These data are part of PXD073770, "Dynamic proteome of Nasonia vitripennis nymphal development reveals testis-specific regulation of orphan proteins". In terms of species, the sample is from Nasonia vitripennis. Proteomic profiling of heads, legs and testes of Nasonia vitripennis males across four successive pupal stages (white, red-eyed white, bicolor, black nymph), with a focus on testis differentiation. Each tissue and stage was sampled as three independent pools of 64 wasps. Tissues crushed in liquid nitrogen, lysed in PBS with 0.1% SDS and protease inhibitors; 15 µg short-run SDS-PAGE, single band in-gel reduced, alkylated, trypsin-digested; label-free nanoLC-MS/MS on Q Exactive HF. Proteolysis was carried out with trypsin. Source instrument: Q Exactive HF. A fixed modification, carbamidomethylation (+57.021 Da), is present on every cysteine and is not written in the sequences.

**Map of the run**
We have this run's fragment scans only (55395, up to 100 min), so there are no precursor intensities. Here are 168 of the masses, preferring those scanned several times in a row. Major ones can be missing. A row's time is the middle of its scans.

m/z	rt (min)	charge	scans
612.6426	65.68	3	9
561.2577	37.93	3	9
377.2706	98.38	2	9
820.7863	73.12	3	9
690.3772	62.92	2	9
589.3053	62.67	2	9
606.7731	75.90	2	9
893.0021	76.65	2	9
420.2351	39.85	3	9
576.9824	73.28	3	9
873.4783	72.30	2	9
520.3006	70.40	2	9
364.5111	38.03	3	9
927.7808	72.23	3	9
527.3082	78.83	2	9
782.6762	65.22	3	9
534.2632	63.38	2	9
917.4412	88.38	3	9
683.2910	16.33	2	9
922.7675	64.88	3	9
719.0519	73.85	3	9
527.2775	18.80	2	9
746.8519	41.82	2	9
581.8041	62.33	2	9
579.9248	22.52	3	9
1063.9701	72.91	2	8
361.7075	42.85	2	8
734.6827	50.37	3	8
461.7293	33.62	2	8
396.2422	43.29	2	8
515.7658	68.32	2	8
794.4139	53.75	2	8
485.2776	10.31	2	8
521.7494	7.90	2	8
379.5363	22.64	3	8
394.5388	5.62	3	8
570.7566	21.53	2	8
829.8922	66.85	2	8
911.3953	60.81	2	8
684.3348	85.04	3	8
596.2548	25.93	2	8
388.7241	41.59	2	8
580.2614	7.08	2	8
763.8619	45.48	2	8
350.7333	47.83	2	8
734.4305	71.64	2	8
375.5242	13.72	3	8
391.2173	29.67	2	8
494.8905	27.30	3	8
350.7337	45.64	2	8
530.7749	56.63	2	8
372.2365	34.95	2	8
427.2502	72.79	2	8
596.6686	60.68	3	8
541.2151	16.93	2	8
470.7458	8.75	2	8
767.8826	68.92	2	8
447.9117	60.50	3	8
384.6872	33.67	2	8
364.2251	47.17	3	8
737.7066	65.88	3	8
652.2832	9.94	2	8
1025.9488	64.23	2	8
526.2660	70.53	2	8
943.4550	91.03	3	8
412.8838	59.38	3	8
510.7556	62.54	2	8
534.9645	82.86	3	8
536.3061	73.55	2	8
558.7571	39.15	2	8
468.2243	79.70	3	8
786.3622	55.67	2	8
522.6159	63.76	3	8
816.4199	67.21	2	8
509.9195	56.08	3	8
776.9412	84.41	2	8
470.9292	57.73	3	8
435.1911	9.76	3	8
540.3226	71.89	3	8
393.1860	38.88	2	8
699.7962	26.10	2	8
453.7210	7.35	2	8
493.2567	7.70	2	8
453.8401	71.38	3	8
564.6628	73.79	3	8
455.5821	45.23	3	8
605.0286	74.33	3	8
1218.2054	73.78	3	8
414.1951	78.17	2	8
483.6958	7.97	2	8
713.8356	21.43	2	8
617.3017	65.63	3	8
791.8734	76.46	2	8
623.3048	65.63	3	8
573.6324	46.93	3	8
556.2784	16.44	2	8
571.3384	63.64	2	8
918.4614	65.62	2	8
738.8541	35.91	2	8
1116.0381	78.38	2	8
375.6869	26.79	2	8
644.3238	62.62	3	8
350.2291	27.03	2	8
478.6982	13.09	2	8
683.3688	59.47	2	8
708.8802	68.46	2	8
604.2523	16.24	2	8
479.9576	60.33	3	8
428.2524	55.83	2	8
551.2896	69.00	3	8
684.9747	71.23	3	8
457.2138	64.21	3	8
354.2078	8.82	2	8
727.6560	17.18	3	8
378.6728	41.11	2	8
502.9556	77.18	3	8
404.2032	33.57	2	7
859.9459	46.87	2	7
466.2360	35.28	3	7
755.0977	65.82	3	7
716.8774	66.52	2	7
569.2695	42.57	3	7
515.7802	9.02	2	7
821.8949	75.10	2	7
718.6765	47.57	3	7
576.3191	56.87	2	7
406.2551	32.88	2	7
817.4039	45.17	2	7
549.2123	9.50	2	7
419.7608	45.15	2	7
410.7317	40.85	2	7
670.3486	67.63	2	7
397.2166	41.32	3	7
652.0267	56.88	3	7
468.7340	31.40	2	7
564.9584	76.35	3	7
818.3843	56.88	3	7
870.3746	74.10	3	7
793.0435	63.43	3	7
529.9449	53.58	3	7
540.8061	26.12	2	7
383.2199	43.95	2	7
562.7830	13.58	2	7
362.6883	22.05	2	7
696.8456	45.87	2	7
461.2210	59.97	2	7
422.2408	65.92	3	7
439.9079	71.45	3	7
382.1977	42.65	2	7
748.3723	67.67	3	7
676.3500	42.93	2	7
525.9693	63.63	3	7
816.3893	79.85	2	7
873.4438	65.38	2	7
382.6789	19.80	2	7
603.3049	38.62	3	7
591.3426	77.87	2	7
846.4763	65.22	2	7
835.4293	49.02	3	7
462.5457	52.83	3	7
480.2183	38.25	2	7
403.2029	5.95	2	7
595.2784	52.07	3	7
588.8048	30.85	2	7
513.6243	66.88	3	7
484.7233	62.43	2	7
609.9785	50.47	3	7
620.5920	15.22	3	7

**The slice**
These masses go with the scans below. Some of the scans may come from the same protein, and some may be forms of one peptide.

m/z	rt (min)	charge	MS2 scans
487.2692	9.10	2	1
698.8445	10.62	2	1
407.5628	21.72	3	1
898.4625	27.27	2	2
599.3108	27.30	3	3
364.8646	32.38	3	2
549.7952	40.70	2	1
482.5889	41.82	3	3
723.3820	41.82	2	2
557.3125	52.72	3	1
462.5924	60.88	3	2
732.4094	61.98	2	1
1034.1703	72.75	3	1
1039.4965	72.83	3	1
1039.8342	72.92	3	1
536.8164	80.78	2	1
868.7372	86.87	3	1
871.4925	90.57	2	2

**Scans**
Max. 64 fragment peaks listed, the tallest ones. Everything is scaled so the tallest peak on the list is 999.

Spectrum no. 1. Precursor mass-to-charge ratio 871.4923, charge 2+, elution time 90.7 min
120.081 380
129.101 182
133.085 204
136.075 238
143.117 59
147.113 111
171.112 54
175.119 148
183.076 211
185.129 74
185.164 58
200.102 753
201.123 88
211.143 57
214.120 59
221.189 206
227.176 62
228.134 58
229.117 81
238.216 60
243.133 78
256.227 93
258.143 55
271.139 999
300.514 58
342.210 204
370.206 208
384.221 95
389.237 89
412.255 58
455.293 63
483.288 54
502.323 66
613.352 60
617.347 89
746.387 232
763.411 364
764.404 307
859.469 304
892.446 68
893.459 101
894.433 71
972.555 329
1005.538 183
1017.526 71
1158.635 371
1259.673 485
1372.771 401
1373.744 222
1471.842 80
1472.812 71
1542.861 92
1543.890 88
Call: AQAVLTWILEDIIEK - confident
Labelled peaks:
b3: 271.139
b2: 200.102
y10: 1259.673
y11: 1372.771
y9: 1158.635
y8: 972.555
y7: 859.469
y6: 746.387
b2-NH3: 183.076
b4: 370.206
a4: 342.210
y1-H2O: 129.101
y1: 147.113
y13: 1542.861
y3: 389.237
y5: 617.347
internal DI-CO: 201.123
internal DI: 229.117
y12: 1471.842
internal LE: 243.133
y4: 502.323
a5: 455.293
internal IL: 227.176
internal AV-CO: 143.117
internal QAVL: 412.255
y2-H2O: 258.143
internal AV: 171.112
b5: 483.288

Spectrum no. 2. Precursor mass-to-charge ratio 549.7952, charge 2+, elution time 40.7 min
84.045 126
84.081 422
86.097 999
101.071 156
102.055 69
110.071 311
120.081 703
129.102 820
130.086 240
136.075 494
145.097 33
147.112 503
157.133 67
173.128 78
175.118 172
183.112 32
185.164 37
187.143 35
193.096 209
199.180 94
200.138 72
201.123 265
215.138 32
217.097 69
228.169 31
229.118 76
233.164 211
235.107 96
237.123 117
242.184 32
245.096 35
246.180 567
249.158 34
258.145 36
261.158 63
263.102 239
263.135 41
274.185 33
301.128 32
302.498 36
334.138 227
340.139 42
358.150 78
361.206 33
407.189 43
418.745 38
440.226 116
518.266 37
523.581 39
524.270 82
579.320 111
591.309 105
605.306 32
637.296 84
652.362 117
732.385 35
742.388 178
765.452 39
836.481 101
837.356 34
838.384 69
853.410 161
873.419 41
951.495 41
Call: FDALKYDVK - confident
Labelled peaks:
imm L/I: 86.097
y1-H2O: 129.102
imm F: 120.081
y2: 246.180
y1: 147.112
imm Y: 136.075
imm K-NH3: 84.081
y1-NH3: 130.086
b2: 263.102
b3: 334.138
b7: 853.410
y5: 652.362
y7: 836.481
a2: 235.107
y4: 524.270
internal KYD: 407.189
y6: 765.452
y7++: 418.745
y3: 361.206
internal LK: 242.184
y2-H2O: 228.169

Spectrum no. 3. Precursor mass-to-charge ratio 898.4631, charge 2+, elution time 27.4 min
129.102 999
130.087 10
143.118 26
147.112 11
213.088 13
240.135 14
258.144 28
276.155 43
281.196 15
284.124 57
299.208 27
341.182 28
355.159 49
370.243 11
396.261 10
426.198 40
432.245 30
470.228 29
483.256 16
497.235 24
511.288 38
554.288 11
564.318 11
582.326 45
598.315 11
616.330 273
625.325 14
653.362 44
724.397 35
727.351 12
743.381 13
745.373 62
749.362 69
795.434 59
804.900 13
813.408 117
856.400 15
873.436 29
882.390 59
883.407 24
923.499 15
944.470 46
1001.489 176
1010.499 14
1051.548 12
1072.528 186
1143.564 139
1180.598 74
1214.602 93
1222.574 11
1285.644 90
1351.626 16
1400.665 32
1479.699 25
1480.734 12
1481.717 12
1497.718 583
Call: GLKPDAAAAGAQEPSGVEK - confident
Labelled peaks:
y1-H2O: 129.102
y16: 1497.718
y6: 616.330
y11: 1072.528
y10: 1001.489
y12: 1143.564
y17++: 813.408
y13: 1214.602
y14: 1285.644
b13: 1180.598
y16++: 749.362
y7: 745.373
b9: 795.434
internal PDA: 284.124
internal QEP: 355.159
y9: 944.470
b6: 582.326
b7: 653.362
y2: 276.155
internal AQEP: 426.198
b5: 511.288
b8: 724.397
y15: 1400.665
y4: 432.245
y8: 873.436
y2-H2O: 258.144
internal KPD: 341.182
b3: 299.208
a2: 143.118
y16-H2O: 1479.699
internal PDAAAA: 497.235
y8-NH3: 856.400
b3-H2O: 281.196
b11: 923.499
y17-NH3++: 804.900
internal PD: 213.088
b12: 1051.548
y1: 147.112
b6-H2O: 564.318
y6-H2O: 598.315
b4: 396.261
y1-NH3: 130.087

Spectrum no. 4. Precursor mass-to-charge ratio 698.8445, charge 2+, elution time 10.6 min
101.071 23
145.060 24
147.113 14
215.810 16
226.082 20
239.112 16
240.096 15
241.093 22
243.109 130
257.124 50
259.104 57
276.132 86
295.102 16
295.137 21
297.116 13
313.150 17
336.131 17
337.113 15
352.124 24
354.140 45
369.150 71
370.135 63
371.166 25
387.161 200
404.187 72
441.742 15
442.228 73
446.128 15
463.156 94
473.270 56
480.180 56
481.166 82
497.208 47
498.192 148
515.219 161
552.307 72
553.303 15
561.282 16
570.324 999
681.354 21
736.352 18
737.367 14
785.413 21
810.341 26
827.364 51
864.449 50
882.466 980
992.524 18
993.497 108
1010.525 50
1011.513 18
Call: GSNQQPSQPPTQK - confident
Labelled peaks:
y5: 570.324
y8: 882.466
b4: 387.161
b5: 515.219
b5-NH3: 498.192
internal NQ: 243.109
y9-NH3: 993.497
y5-H2O: 552.307
b4-H2O: 369.150
b4-NH3: 370.135
b3: 259.104
y4: 473.270
b8: 827.364
y8-H2O: 864.449
y9: 1010.525
internal QQ: 257.124
b5-H2O: 497.208
b8-NH3: 810.341
internal NQQ: 371.166
b2: 145.060
imm Q: 101.071
b3-H2O: 241.093
y6-NH3: 681.354
y7: 785.413
internal QPS-H2O: 295.137
internal QPS: 313.150
y10-NH3++: 561.282
y5-NH3: 553.303
y1: 147.113

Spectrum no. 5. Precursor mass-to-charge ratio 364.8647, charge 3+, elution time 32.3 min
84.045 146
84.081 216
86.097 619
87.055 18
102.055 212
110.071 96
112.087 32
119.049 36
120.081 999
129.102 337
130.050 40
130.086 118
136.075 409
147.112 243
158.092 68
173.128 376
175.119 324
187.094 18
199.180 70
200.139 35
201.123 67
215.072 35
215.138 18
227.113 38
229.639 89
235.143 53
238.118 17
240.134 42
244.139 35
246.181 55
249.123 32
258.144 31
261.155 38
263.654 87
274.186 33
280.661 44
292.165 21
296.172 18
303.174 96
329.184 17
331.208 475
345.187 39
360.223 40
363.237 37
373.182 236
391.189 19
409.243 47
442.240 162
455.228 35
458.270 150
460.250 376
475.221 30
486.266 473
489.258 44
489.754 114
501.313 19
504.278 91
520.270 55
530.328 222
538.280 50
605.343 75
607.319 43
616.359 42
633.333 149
Call: SRELFEGVR - confident
Labelled peaks:
imm F: 120.081
imm L/I: 86.097
y3: 331.208
b4: 486.266
y4: 460.250
y1: 175.119
b3: 373.182
imm E: 102.055
y4-H2O: 442.240
a4: 458.270
b5: 633.333
imm E-H2O: 84.045
a5: 605.343
y1-NH3: 158.092
y5: 607.319
a3: 345.187
b2-NH3: 227.113
b2: 244.139
y2: 274.186
imm R-NH3: 112.087
b3++: 187.094

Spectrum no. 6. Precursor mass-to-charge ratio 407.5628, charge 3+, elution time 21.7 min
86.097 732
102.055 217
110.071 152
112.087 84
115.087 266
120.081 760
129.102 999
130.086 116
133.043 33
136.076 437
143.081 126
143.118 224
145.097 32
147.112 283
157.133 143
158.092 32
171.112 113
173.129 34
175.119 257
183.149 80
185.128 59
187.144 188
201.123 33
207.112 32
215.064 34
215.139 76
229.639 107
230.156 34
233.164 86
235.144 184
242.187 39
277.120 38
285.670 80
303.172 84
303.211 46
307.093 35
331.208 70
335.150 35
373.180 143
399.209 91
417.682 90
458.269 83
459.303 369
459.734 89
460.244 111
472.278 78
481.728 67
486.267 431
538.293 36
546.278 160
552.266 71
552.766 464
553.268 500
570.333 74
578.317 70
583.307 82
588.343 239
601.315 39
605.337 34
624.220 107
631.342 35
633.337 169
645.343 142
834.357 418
Compared with scan 5, the neutral mass is about 128.09 Da heavier. Shared peaks include scan 5's b3, b4 and b5. Shifted by that mass: that scan's y1 to 303.211 (y2 here), y3 to 459.303 (y4 here), y4 to 588.343 (y5 here).
Call: SRELFEGVRK - confident
Labelled peaks:
y1-H2O: 129.102
imm F: 120.081
imm L/I: 86.097
b4: 486.267
y4: 459.303
y1: 147.112
y5: 588.343
imm E: 102.055
b5: 633.337
b3: 373.180
y1-NH3: 130.086
b8++: 459.734
imm R-NH3: 112.087
a4: 458.269
y5-H2O++: 285.670
y5-H2O: 570.333
y2: 303.211
a5: 605.337
y4++: 230.156

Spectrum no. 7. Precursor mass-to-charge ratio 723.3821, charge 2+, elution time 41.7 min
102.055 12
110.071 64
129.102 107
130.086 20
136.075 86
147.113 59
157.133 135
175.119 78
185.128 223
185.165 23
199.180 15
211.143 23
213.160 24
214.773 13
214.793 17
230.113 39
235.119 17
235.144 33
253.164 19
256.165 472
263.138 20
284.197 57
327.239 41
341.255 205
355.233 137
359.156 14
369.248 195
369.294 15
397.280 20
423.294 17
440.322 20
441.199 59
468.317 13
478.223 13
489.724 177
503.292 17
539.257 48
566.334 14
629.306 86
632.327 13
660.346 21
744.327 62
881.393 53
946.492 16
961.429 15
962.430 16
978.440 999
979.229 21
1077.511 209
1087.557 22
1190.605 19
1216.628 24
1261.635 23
Call: LAAIVPHDQYYR - confident
Labelled peaks:
y7: 978.440
b3: 256.165
b2: 185.128
y8: 1077.511
a4: 341.255
b4: 369.248
y7++: 489.724
internal AAIV: 355.233
a2: 157.133
imm Y: 136.075
y4: 629.306
y1: 175.119
imm H: 110.071
y5: 744.327
y6++: 441.199
internal AIV: 284.197
y6: 881.393
y8++: 539.257
internal IV: 213.160
y10: 1261.635
internal IV-CO: 185.165
a5: 440.322
y9: 1190.605
internal PH: 235.119
b5: 468.317

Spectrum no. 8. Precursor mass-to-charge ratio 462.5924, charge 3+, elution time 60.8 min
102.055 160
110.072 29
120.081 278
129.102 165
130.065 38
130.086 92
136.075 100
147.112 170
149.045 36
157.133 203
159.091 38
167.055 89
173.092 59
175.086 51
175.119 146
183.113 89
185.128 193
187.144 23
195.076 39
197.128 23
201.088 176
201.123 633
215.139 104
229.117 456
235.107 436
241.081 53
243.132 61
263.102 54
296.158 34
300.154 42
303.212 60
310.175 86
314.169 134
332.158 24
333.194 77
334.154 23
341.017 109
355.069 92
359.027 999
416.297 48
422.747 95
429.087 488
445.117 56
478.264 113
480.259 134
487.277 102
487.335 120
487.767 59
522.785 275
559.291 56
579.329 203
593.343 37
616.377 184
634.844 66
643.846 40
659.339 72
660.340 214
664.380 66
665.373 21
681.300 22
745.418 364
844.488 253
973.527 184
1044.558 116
Call: VELAEVEEALKR - confident
Labelled peaks:
a2: 201.123
b2: 229.117
y6: 745.418
y9++: 522.785
y7: 844.488
y10++: 579.329
y5: 616.377
y8: 973.527
imm E: 102.055
y1: 175.119
internal ELA: 314.169
y4: 487.335
y9: 1044.558
y8-H2O++: 478.264
y7++: 422.747
y11-H2O++: 634.844
y2: 303.212
y3: 416.297
internal AEV: 300.154
y11++: 643.846
internal ELA-H2O: 296.158

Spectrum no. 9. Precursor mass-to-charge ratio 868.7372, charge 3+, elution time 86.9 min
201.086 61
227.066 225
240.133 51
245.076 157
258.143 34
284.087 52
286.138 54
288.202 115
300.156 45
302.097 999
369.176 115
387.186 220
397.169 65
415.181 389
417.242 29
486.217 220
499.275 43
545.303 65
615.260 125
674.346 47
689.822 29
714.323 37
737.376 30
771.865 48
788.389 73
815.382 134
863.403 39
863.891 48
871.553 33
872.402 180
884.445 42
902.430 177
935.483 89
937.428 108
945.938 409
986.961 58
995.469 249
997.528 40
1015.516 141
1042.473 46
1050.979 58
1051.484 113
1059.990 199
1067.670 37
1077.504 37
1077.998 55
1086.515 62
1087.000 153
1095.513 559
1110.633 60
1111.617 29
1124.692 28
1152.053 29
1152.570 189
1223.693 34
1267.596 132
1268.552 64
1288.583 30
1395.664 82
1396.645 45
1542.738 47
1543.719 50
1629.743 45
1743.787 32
Call: (ac)-SDGIAEVFNSFQDHLNNEQELR - confident
Labelled peaks:
b3: 302.097
y18++: 1095.513
y15++: 945.938
b4: 415.181
y16++: 995.469
b2-H2O: 227.066
b5: 486.217
a4: 387.186
y17++: 1059.990
y9: 1152.570
y14++: 872.402
y7: 902.430
b2: 245.076
y18-NH3++: 1087.000
y8: 1015.516
y13++: 815.382
y10: 1267.596
b6: 615.260
y2: 288.202
y17-NH3++: 1051.484
y15-NH3++: 937.428
y11: 1395.664
y6: 788.389
y4: 545.303
b4-H2O: 397.169
y18-H2O++: 1086.515
internal AE: 201.086
y17-H2O++: 1050.979
y16-NH3++: 986.961
internal DGI: 286.138
b3-H2O: 284.087
y14-NH3++: 863.891
y12++: 771.865
y5: 674.346
y12: 1542.738
y13: 1629.743
internal AEV: 300.156
y14-H2O++: 863.403
b7: 714.323
y14: 1743.787
y3: 417.242
y19++: 1152.053
y11-NH3++: 689.822

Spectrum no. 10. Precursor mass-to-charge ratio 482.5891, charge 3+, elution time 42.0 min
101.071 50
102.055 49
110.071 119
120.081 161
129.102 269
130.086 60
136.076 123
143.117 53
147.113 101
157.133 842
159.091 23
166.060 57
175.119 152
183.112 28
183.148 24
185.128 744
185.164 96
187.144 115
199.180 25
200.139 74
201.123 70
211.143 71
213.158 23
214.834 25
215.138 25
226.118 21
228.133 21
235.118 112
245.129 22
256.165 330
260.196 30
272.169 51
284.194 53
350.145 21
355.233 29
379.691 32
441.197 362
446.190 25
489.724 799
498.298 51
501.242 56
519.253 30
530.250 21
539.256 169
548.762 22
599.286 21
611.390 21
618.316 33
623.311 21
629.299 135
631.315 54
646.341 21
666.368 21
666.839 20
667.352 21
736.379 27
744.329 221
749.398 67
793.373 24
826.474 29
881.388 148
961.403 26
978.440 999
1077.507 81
Same neutral mass as scan 7, at another charge and at about the same time. Recurring here: scan 7's y4, y5, y6, y6++, y7, y7++, y8 and y8++.
Call: LAAIVPHDQYYR - confident
Labelled peaks:
y7: 978.440
a2: 157.133
y7++: 489.724
b2: 185.128
y6++: 441.197
b3: 256.165
y5: 744.329
y8++: 539.256
y1: 175.119
y6: 881.388
y4: 629.299
imm Y: 136.076
imm H: 110.071
internal PH: 235.118
internal IV-CO: 185.164
y8: 1077.507
y3: 501.242
y10++: 631.315
internal AIV: 284.194
imm Q: 101.071
internal AAIV: 355.233
internal IV: 213.158
y8-H2O++: 530.250
internal PHD: 350.145
y11++: 666.839

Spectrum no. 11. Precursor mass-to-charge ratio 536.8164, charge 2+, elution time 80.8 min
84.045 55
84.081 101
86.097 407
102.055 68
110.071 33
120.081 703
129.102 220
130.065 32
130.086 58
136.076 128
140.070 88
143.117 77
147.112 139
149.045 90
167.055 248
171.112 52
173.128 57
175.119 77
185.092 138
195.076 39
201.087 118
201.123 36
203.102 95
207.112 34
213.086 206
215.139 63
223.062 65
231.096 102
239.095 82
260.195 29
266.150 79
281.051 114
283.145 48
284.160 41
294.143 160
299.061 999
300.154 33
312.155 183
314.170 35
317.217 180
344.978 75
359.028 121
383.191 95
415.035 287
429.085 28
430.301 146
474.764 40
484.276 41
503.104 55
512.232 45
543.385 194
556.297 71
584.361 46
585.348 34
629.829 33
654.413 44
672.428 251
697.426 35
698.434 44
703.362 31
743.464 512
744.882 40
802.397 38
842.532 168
Call: ETVAEILGLK - confident
Labelled peaks:
y7: 743.464
imm L/I: 86.097
y6: 672.428
y1-H2O: 129.102
b2-H2O: 213.086
y5: 543.385
b3-H2O: 312.155
y3: 317.217
y8: 842.532
y4: 430.301
y1: 147.112
b2: 231.096
imm K-NH3: 84.081
a2: 203.102
b4-H2O: 383.191
a1: 102.055
y1-NH3: 130.086
imm E-H2O: 84.045
b5-H2O: 512.232
y6-H2O: 654.413
internal AEI: 314.170
internal VAE: 300.154
y2: 260.195

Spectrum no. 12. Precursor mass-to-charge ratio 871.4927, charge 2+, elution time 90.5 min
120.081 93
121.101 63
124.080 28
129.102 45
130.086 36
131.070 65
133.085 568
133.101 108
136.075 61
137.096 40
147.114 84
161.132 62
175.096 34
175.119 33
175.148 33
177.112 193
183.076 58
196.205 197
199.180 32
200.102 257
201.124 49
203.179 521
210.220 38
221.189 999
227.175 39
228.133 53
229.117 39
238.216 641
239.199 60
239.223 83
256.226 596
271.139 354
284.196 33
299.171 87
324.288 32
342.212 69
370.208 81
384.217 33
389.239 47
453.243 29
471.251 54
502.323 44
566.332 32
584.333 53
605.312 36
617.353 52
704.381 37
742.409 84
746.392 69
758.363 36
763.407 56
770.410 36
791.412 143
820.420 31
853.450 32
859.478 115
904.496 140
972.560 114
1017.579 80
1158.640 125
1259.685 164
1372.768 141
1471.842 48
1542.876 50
Same precursor as scan 1 and at about the same time. Shared peaks include that scan's y6, y7, y8, y9, y10, y11, y12 and y13.
Call: AQAVLTWILEDIIEK - confident
Labelled peaks:
b3: 271.139
b2: 200.102
y10: 1259.685
y11: 1372.768
y9: 1158.640
y7: 859.478
y8: 972.560
internal QAV: 299.171
y1: 147.114
b4: 370.208
a4: 342.212
y6: 746.392
b2-NH3: 183.076
y5: 617.353
y13: 1542.876
y12: 1471.842
y3: 389.239
y1-H2O: 129.102
y4: 502.323
y1-NH3: 130.086
internal AVL: 284.196
b6-H2O: 566.332

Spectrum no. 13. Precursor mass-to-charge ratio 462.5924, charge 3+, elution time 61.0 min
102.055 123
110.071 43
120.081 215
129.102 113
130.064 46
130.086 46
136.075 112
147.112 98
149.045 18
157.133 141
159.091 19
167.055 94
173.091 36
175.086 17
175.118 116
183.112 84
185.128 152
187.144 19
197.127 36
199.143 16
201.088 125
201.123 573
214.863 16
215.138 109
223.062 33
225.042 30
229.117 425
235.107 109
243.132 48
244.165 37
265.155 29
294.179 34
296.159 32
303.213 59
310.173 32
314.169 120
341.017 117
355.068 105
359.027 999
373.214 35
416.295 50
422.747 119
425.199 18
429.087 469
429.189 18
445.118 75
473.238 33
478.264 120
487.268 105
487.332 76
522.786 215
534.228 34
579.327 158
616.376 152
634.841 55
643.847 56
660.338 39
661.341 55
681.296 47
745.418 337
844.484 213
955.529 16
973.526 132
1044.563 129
The same precursor as scan 8 and at about the same time. Shared peaks include that scan's y6, y7, y7++, y8, y9, y9++, y10++ and y11++.
Call: VELAEVEEALKR - confident
Labelled peaks:
a2: 201.123
b2: 229.117
y6: 745.418
y9++: 522.786
y7: 844.484
y10++: 579.327
internal LA: 185.128
y5: 616.376
internal LA-CO: 157.133
y8: 973.526
y9: 1044.563
internal AE: 201.088
imm E: 102.055
y8-H2O++: 478.264
internal ELA: 314.169
y7++: 422.747
y1: 175.118
internal EL-CO: 215.138
y8++: 487.268
y4: 487.332
y2: 303.213
y11++: 643.847
y11-H2O++: 634.841
y3: 416.295
internal EL: 243.132
internal AE-CO: 173.091
y6++: 373.214
internal ELA-H2O: 296.159

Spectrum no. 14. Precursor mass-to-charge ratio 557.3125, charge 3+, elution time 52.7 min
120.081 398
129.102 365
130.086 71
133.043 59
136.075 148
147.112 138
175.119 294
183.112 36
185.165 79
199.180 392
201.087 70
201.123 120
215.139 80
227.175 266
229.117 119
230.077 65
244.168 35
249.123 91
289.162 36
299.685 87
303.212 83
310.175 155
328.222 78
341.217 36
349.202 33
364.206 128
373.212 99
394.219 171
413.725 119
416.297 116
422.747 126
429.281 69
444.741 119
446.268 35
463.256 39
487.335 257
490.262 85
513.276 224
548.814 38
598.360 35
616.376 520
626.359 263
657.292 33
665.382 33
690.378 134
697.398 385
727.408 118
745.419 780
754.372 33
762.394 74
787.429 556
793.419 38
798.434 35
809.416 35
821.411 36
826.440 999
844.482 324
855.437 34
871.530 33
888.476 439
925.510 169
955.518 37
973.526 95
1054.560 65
Compared with scan 8, the neutral mass is about 284.16 Da heavier. The peaks in common include that scan's y2, y3, y4, y5, y6, y7, y7++ and y8. Moved by the same mass: that scan's b2 to 513.276 (b4 here).
Call: QRVELAEVEEALKR - confident
Labelled peaks:
b7: 826.440
y6: 745.419
y5: 616.376
b6: 697.398
y7: 844.482
y1: 175.119
b5: 626.359
y4: 487.335
b4: 513.276
b8: 925.510
y6-H2O++: 364.206
y7++: 422.747
internal VE-CO: 201.123
b7++: 413.725
internal VE: 229.117
y6-H2O: 727.408
y3: 416.297
y6++: 373.212
y8: 973.526
y5-H2O++: 299.685
y2: 303.212
internal AE: 201.087
b9: 1054.560
b8++: 463.256
y8-H2O: 955.518
y4++: 244.168
y5-H2O: 598.360
b7-NH3: 809.416
b6++: 349.202
Likely interfering peptide: LITPSIVSER, charge 2, m/z 557.83; its peaks: b2 227.175, b3 328.222, y4 490.262, y6 690.378, y7 787.429, y8 888.476

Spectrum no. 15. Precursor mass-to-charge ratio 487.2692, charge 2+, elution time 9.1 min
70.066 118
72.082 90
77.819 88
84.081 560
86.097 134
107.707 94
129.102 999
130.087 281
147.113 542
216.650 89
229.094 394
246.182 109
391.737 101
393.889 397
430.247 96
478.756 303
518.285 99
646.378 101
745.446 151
Call: NNVKEIEK - confident
Labelled peaks:
y1-H2O: 129.102
imm K-NH3: 84.081
y1: 147.113
b2: 229.094
parent-NH3++: 478.756
y1-NH3: 130.087
y6: 745.446
imm L/I: 86.097
y5: 646.378
y4: 518.285
y7++: 430.247
imm V: 72.082

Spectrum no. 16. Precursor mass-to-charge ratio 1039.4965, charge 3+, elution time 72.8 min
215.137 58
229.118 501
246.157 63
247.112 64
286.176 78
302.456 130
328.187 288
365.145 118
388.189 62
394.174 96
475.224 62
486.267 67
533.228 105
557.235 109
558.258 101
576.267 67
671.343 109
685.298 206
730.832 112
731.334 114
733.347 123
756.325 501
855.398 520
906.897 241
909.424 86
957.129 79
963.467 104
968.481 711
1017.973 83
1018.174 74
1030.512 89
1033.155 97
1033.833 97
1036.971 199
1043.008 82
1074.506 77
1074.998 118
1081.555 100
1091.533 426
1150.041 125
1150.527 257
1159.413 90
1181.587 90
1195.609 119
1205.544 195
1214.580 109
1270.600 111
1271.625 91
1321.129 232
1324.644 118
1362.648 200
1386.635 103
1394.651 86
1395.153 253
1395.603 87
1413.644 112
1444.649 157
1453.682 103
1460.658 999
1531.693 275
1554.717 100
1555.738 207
Call: DIVM(ox)TLQNIHNEHTEENIIVAQYCSK via the M+1 peak - probable or DIVM(ox)TLQNIHN(deam)EHTEENIIVAQYCSK - unlikely
A deamidated peptide is hard to tell from a heavier isotope of the unmodified one.
Labelled peaks under the best match:
y8: 968.481
y7: 855.398
b2: 229.118
y6: 756.325
b3: 328.187
y23++ 13C: 1395.153
y22++: 1321.129
y5: 685.298
y23-CH4SO++: 1362.648
y20-NH3++: 1205.544
y19++: 1150.041
y10: 1195.609
y11: 1324.644
y21++: 1270.600
b6-H2O: 671.343
y4: 557.235
y12: 1453.682
b5-H2O: 558.258
y13: 1554.717
y9: 1081.555
parent-H2O+++: 1033.155
y3: 394.174
b22-NH3++: 1271.625
b10: 1181.587
y23++: 1394.651
b17++: 1017.973
b18++: 1074.506
b5: 576.267
internal VM(ox): 247.112
b4: 475.224
internal TL: 215.137

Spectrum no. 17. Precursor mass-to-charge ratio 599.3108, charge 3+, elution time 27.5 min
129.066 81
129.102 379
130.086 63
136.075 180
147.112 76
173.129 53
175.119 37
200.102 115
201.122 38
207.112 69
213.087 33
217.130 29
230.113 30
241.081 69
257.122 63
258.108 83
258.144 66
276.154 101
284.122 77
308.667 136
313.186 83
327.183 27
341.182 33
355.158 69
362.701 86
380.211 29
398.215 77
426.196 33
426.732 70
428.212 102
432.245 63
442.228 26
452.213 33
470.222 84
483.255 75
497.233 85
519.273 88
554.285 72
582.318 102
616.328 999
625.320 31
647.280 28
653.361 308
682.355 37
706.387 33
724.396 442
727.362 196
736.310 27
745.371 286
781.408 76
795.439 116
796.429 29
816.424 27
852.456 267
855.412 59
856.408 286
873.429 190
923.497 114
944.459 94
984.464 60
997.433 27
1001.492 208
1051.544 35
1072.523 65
Same neutral mass as scan 3, in a different charge state and at about the same time. Recurring here: that scan's y2, y4, y6, y7, y8, y9, y10 and y11.
Call: GLKPDAAAAGAQEPSGVEK - confident
Labelled peaks:
y6: 616.328
b8: 724.396
y1-H2O: 129.102
b7: 653.361
y7: 745.371
y8-NH3: 856.408
b10: 852.456
y10: 1001.492
y7-H2O: 727.362
y8: 873.429
y6++: 308.667
b9: 795.439
internal AQ: 200.102
b11: 923.497
b6: 582.318
y8-H2O++: 428.212
y2: 276.154
y9: 944.459
y5: 519.273
b8++: 362.701
internal PDAAAA: 497.233
internal PSGVE: 470.222
internal QE: 258.108
internal AG: 129.066
internal PDA: 284.122
b9++: 398.215
y1: 147.112
b10++: 426.732
internal QEP: 355.158
y2-H2O: 258.144
y11: 1072.523
internal GAQ: 257.122
y4: 432.245
y1-NH3: 130.086
y10-NH3: 984.464
y8-H2O: 855.412
b12: 1051.544
internal AQEP: 426.196
internal KPD: 341.182
internal PD: 213.087
b8-H2O: 706.387
internal QE-CO: 230.113
b7++: 327.183

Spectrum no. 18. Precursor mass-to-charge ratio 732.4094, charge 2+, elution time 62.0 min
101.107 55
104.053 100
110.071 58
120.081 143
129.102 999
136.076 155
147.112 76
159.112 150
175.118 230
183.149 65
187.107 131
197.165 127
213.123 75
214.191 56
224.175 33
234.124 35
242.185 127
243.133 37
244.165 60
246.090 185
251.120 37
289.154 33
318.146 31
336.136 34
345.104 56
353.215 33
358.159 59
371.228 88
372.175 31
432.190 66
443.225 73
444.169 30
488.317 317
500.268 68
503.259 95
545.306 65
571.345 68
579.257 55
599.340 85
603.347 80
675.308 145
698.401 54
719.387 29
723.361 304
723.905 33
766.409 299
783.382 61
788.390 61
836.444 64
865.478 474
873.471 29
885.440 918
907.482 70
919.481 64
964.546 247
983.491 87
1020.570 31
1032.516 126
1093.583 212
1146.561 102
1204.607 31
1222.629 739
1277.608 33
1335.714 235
Call: KIEEVVYDLSIR - confident
Labelled peaks:
y10: 1222.629
y7: 865.478
y4: 488.317
y6: 766.409
y8: 964.546
y11: 1335.714
y1: 175.118
y9: 1093.583
imm Y: 136.076
b2: 242.185
b3: 371.228
b5: 599.340
y5: 603.347
b4: 500.268
a5: 571.345
internal EEV: 358.159
a2: 214.191
a1: 101.107
b6: 698.401
internal IE: 243.133
b3-H2O: 353.215
b2-H2O: 224.175
y10-H2O: 1204.607
internal IEE: 372.175
Likely interfering peptide: SVMNFPIGDQAER, charge 2, m/z 732.35; its peaks: b2 187.107, b3 318.146, b4 432.190, y4 503.259, b5 579.257, y6 675.308, y7 788.390, y8 885.440

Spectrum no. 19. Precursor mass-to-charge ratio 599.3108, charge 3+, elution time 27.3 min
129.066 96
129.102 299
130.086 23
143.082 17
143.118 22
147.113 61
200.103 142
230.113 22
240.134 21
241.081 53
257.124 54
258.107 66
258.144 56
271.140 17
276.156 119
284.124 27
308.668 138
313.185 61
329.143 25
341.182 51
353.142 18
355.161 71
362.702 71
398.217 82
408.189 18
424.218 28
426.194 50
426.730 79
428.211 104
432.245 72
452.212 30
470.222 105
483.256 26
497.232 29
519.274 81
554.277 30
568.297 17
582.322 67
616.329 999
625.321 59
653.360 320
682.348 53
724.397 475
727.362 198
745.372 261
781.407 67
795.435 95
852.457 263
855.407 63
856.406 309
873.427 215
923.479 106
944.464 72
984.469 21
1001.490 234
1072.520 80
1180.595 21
Same precursor as scan 17 and at about the same time. The peaks in common include that scan's y5, y6, y6++, y7, y8, y9, y10 and y11.
Call: GLKPDAAAAGAQEPSGVEK - confident
Labelled peaks:
y6: 616.329
b8: 724.397
b7: 653.360
y8-NH3: 856.406
y1-H2O: 129.102
b10: 852.457
y7: 745.372
y10: 1001.490
y8: 873.427
y7-H2O: 727.362
internal AQ: 200.103
y6++: 308.668
y2: 276.156
internal PSGVE: 470.222
y8-H2O++: 428.211
internal AG: 129.066
b9: 795.435
b9++: 398.217
y5: 519.274
y11: 1072.520
b10++: 426.730
y4: 432.245
y9: 944.464
internal QEP: 355.161
b8++: 362.702
b6: 582.322
internal QE: 258.107
y8-H2O: 855.407
y1: 147.113
y2-H2O: 258.144
internal GAQ: 257.124
internal KPD: 341.182
internal AQEP: 426.194
internal PDAAAA: 497.232
internal PDA: 284.124
internal AQE: 329.143
y1-NH3: 130.086
a2: 143.118
internal QE-CO: 230.113
b13: 1180.595
y10-NH3: 984.469
internal AAAG: 271.140
internal AA: 143.082

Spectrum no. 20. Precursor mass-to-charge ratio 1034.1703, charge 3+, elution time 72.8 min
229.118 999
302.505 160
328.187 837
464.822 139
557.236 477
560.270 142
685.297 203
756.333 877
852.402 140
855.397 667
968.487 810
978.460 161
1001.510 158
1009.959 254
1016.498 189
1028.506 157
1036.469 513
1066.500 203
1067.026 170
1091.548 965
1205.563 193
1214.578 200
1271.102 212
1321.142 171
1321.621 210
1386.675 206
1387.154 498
Call: DIVMTLQNIHNEHTEENIIVAQYCSK via the M+1 peak - probable
Labelled peaks:
b2: 229.118
y6: 756.333
b3: 328.187
y8: 968.487
y7: 855.397
y17++: 1036.469
y4: 557.236
b17++: 1009.959
y23++: 1386.675
b18++: 1066.500
y5: 685.297
y20-NH3++: 1205.563
y22++: 1321.142
b5: 560.270

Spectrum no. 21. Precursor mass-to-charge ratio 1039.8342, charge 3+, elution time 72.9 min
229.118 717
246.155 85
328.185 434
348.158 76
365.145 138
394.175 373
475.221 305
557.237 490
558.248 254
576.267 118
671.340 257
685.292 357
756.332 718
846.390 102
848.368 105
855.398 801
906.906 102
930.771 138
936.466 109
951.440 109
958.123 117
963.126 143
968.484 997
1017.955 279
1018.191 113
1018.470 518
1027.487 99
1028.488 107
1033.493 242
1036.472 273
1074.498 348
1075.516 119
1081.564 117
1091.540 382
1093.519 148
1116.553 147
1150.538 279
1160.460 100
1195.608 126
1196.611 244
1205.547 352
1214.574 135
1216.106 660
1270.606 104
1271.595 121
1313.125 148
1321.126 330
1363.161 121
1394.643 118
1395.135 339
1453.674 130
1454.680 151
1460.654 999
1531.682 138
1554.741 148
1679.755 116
Call: DIVM(ox)TLQNIHNEHTEENIIVAQYCSK via the M+2 peak - confident
Labelled peaks:
y8: 968.484
y7: 855.398
y6: 756.332
b2: 229.118
b21++: 1216.106
y4: 557.237
b3: 328.185
y3: 394.175
y5: 685.292
y20-NH3++: 1205.547
b18++: 1074.498
y23++ 13C: 1395.135
y22++: 1321.126
b4: 475.221
b17++: 1017.955
y17++: 1036.472
b6-H2O: 671.340
b5-H2O: 558.248
y10 13C: 1196.611
parent-NH3+++: 1033.493
y12 13C: 1454.680
y13: 1554.741
y24+++: 963.126
y12: 1453.674
y10: 1195.608
b22-NH3++: 1271.595
b5: 576.267
y23++: 1394.643
y9: 1081.564
y21++: 1270.606
y14++: 846.390
internal VM(ox)T: 348.158

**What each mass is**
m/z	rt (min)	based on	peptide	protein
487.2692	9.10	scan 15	NNVKEIEK	Translin (A0A7M7Q1V5)
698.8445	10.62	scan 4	GSNQQPSQPPTQK	Uncharacterized protein (A0A7M7HC85)
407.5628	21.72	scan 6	SRELFEGVRK	Translin (A0A7M7Q1V5)
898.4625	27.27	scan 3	GLKPDAAAAGAQEPSGVEK	Translin (A0A7M7Q1V5)
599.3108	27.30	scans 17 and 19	GLKPDAAAAGAQEPSGVEK	Translin (A0A7M7Q1V5)
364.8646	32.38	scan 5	SRELFEGVR	Translin (A0A7M7Q1V5)
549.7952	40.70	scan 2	FDALKYDVK	Translin (A0A7M7Q1V5)
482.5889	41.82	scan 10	LAAIVPHDQYYR	Translin (A0A7M7Q1V5)
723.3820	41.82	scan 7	LAAIVPHDQYYR	Translin (A0A7M7Q1V5)
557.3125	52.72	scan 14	QRVELAEVEEALKR	Uncharacterized protein (A0A7M7HC85)
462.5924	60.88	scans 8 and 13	VELAEVEEALKR	Uncharacterized protein (A0A7M7HC85)
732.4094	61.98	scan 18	KIEEVVYDLSIR	Translin (A0A7M7Q1V5)
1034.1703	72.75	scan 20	DIVMTLQNIHNEHTEENIIVAQYCSK via the M+1 peak	Translin (A0A7M7Q1V5)
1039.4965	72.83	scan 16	DIVM(ox)TLQNIHNEHTEENIIVAQYCSK via the M+1 peak	Translin (A0A7M7Q1V5)
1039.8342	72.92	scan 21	DIVM(ox)TLQNIHNEHTEENIIVAQYCSK via the M+2 peak	Translin (A0A7M7Q1V5)
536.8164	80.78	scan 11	ETVAEILGLK	Translin (A0A7M7Q1V5)
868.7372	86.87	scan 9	(ac)-SDGIAEVFNSFQDHLNNEQELR	Translin (A0A7M7Q1V5)
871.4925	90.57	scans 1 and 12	AQAVLTWILEDIIEK	Uncharacterized protein (A0A7M7HC85)

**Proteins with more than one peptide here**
- Scans 1, 4, 8, 12, 13 and 14: 4 peptides of Uncharacterized protein (A0A7M7HC85). These scans cover residues 6-18, 36-50 and 65-78 of its 106 residues.
- Scans 2, 3, 5, 6, 7, 9, 10, 11, 15, 16, 17, 18, 19, 20 and 21: 10 peptides of Translin (A0A7M7Q1V5). These scans cover residues 2-23, 28-35, 39-74, 79-90, 121-130 and 199-238 of its 246 residues.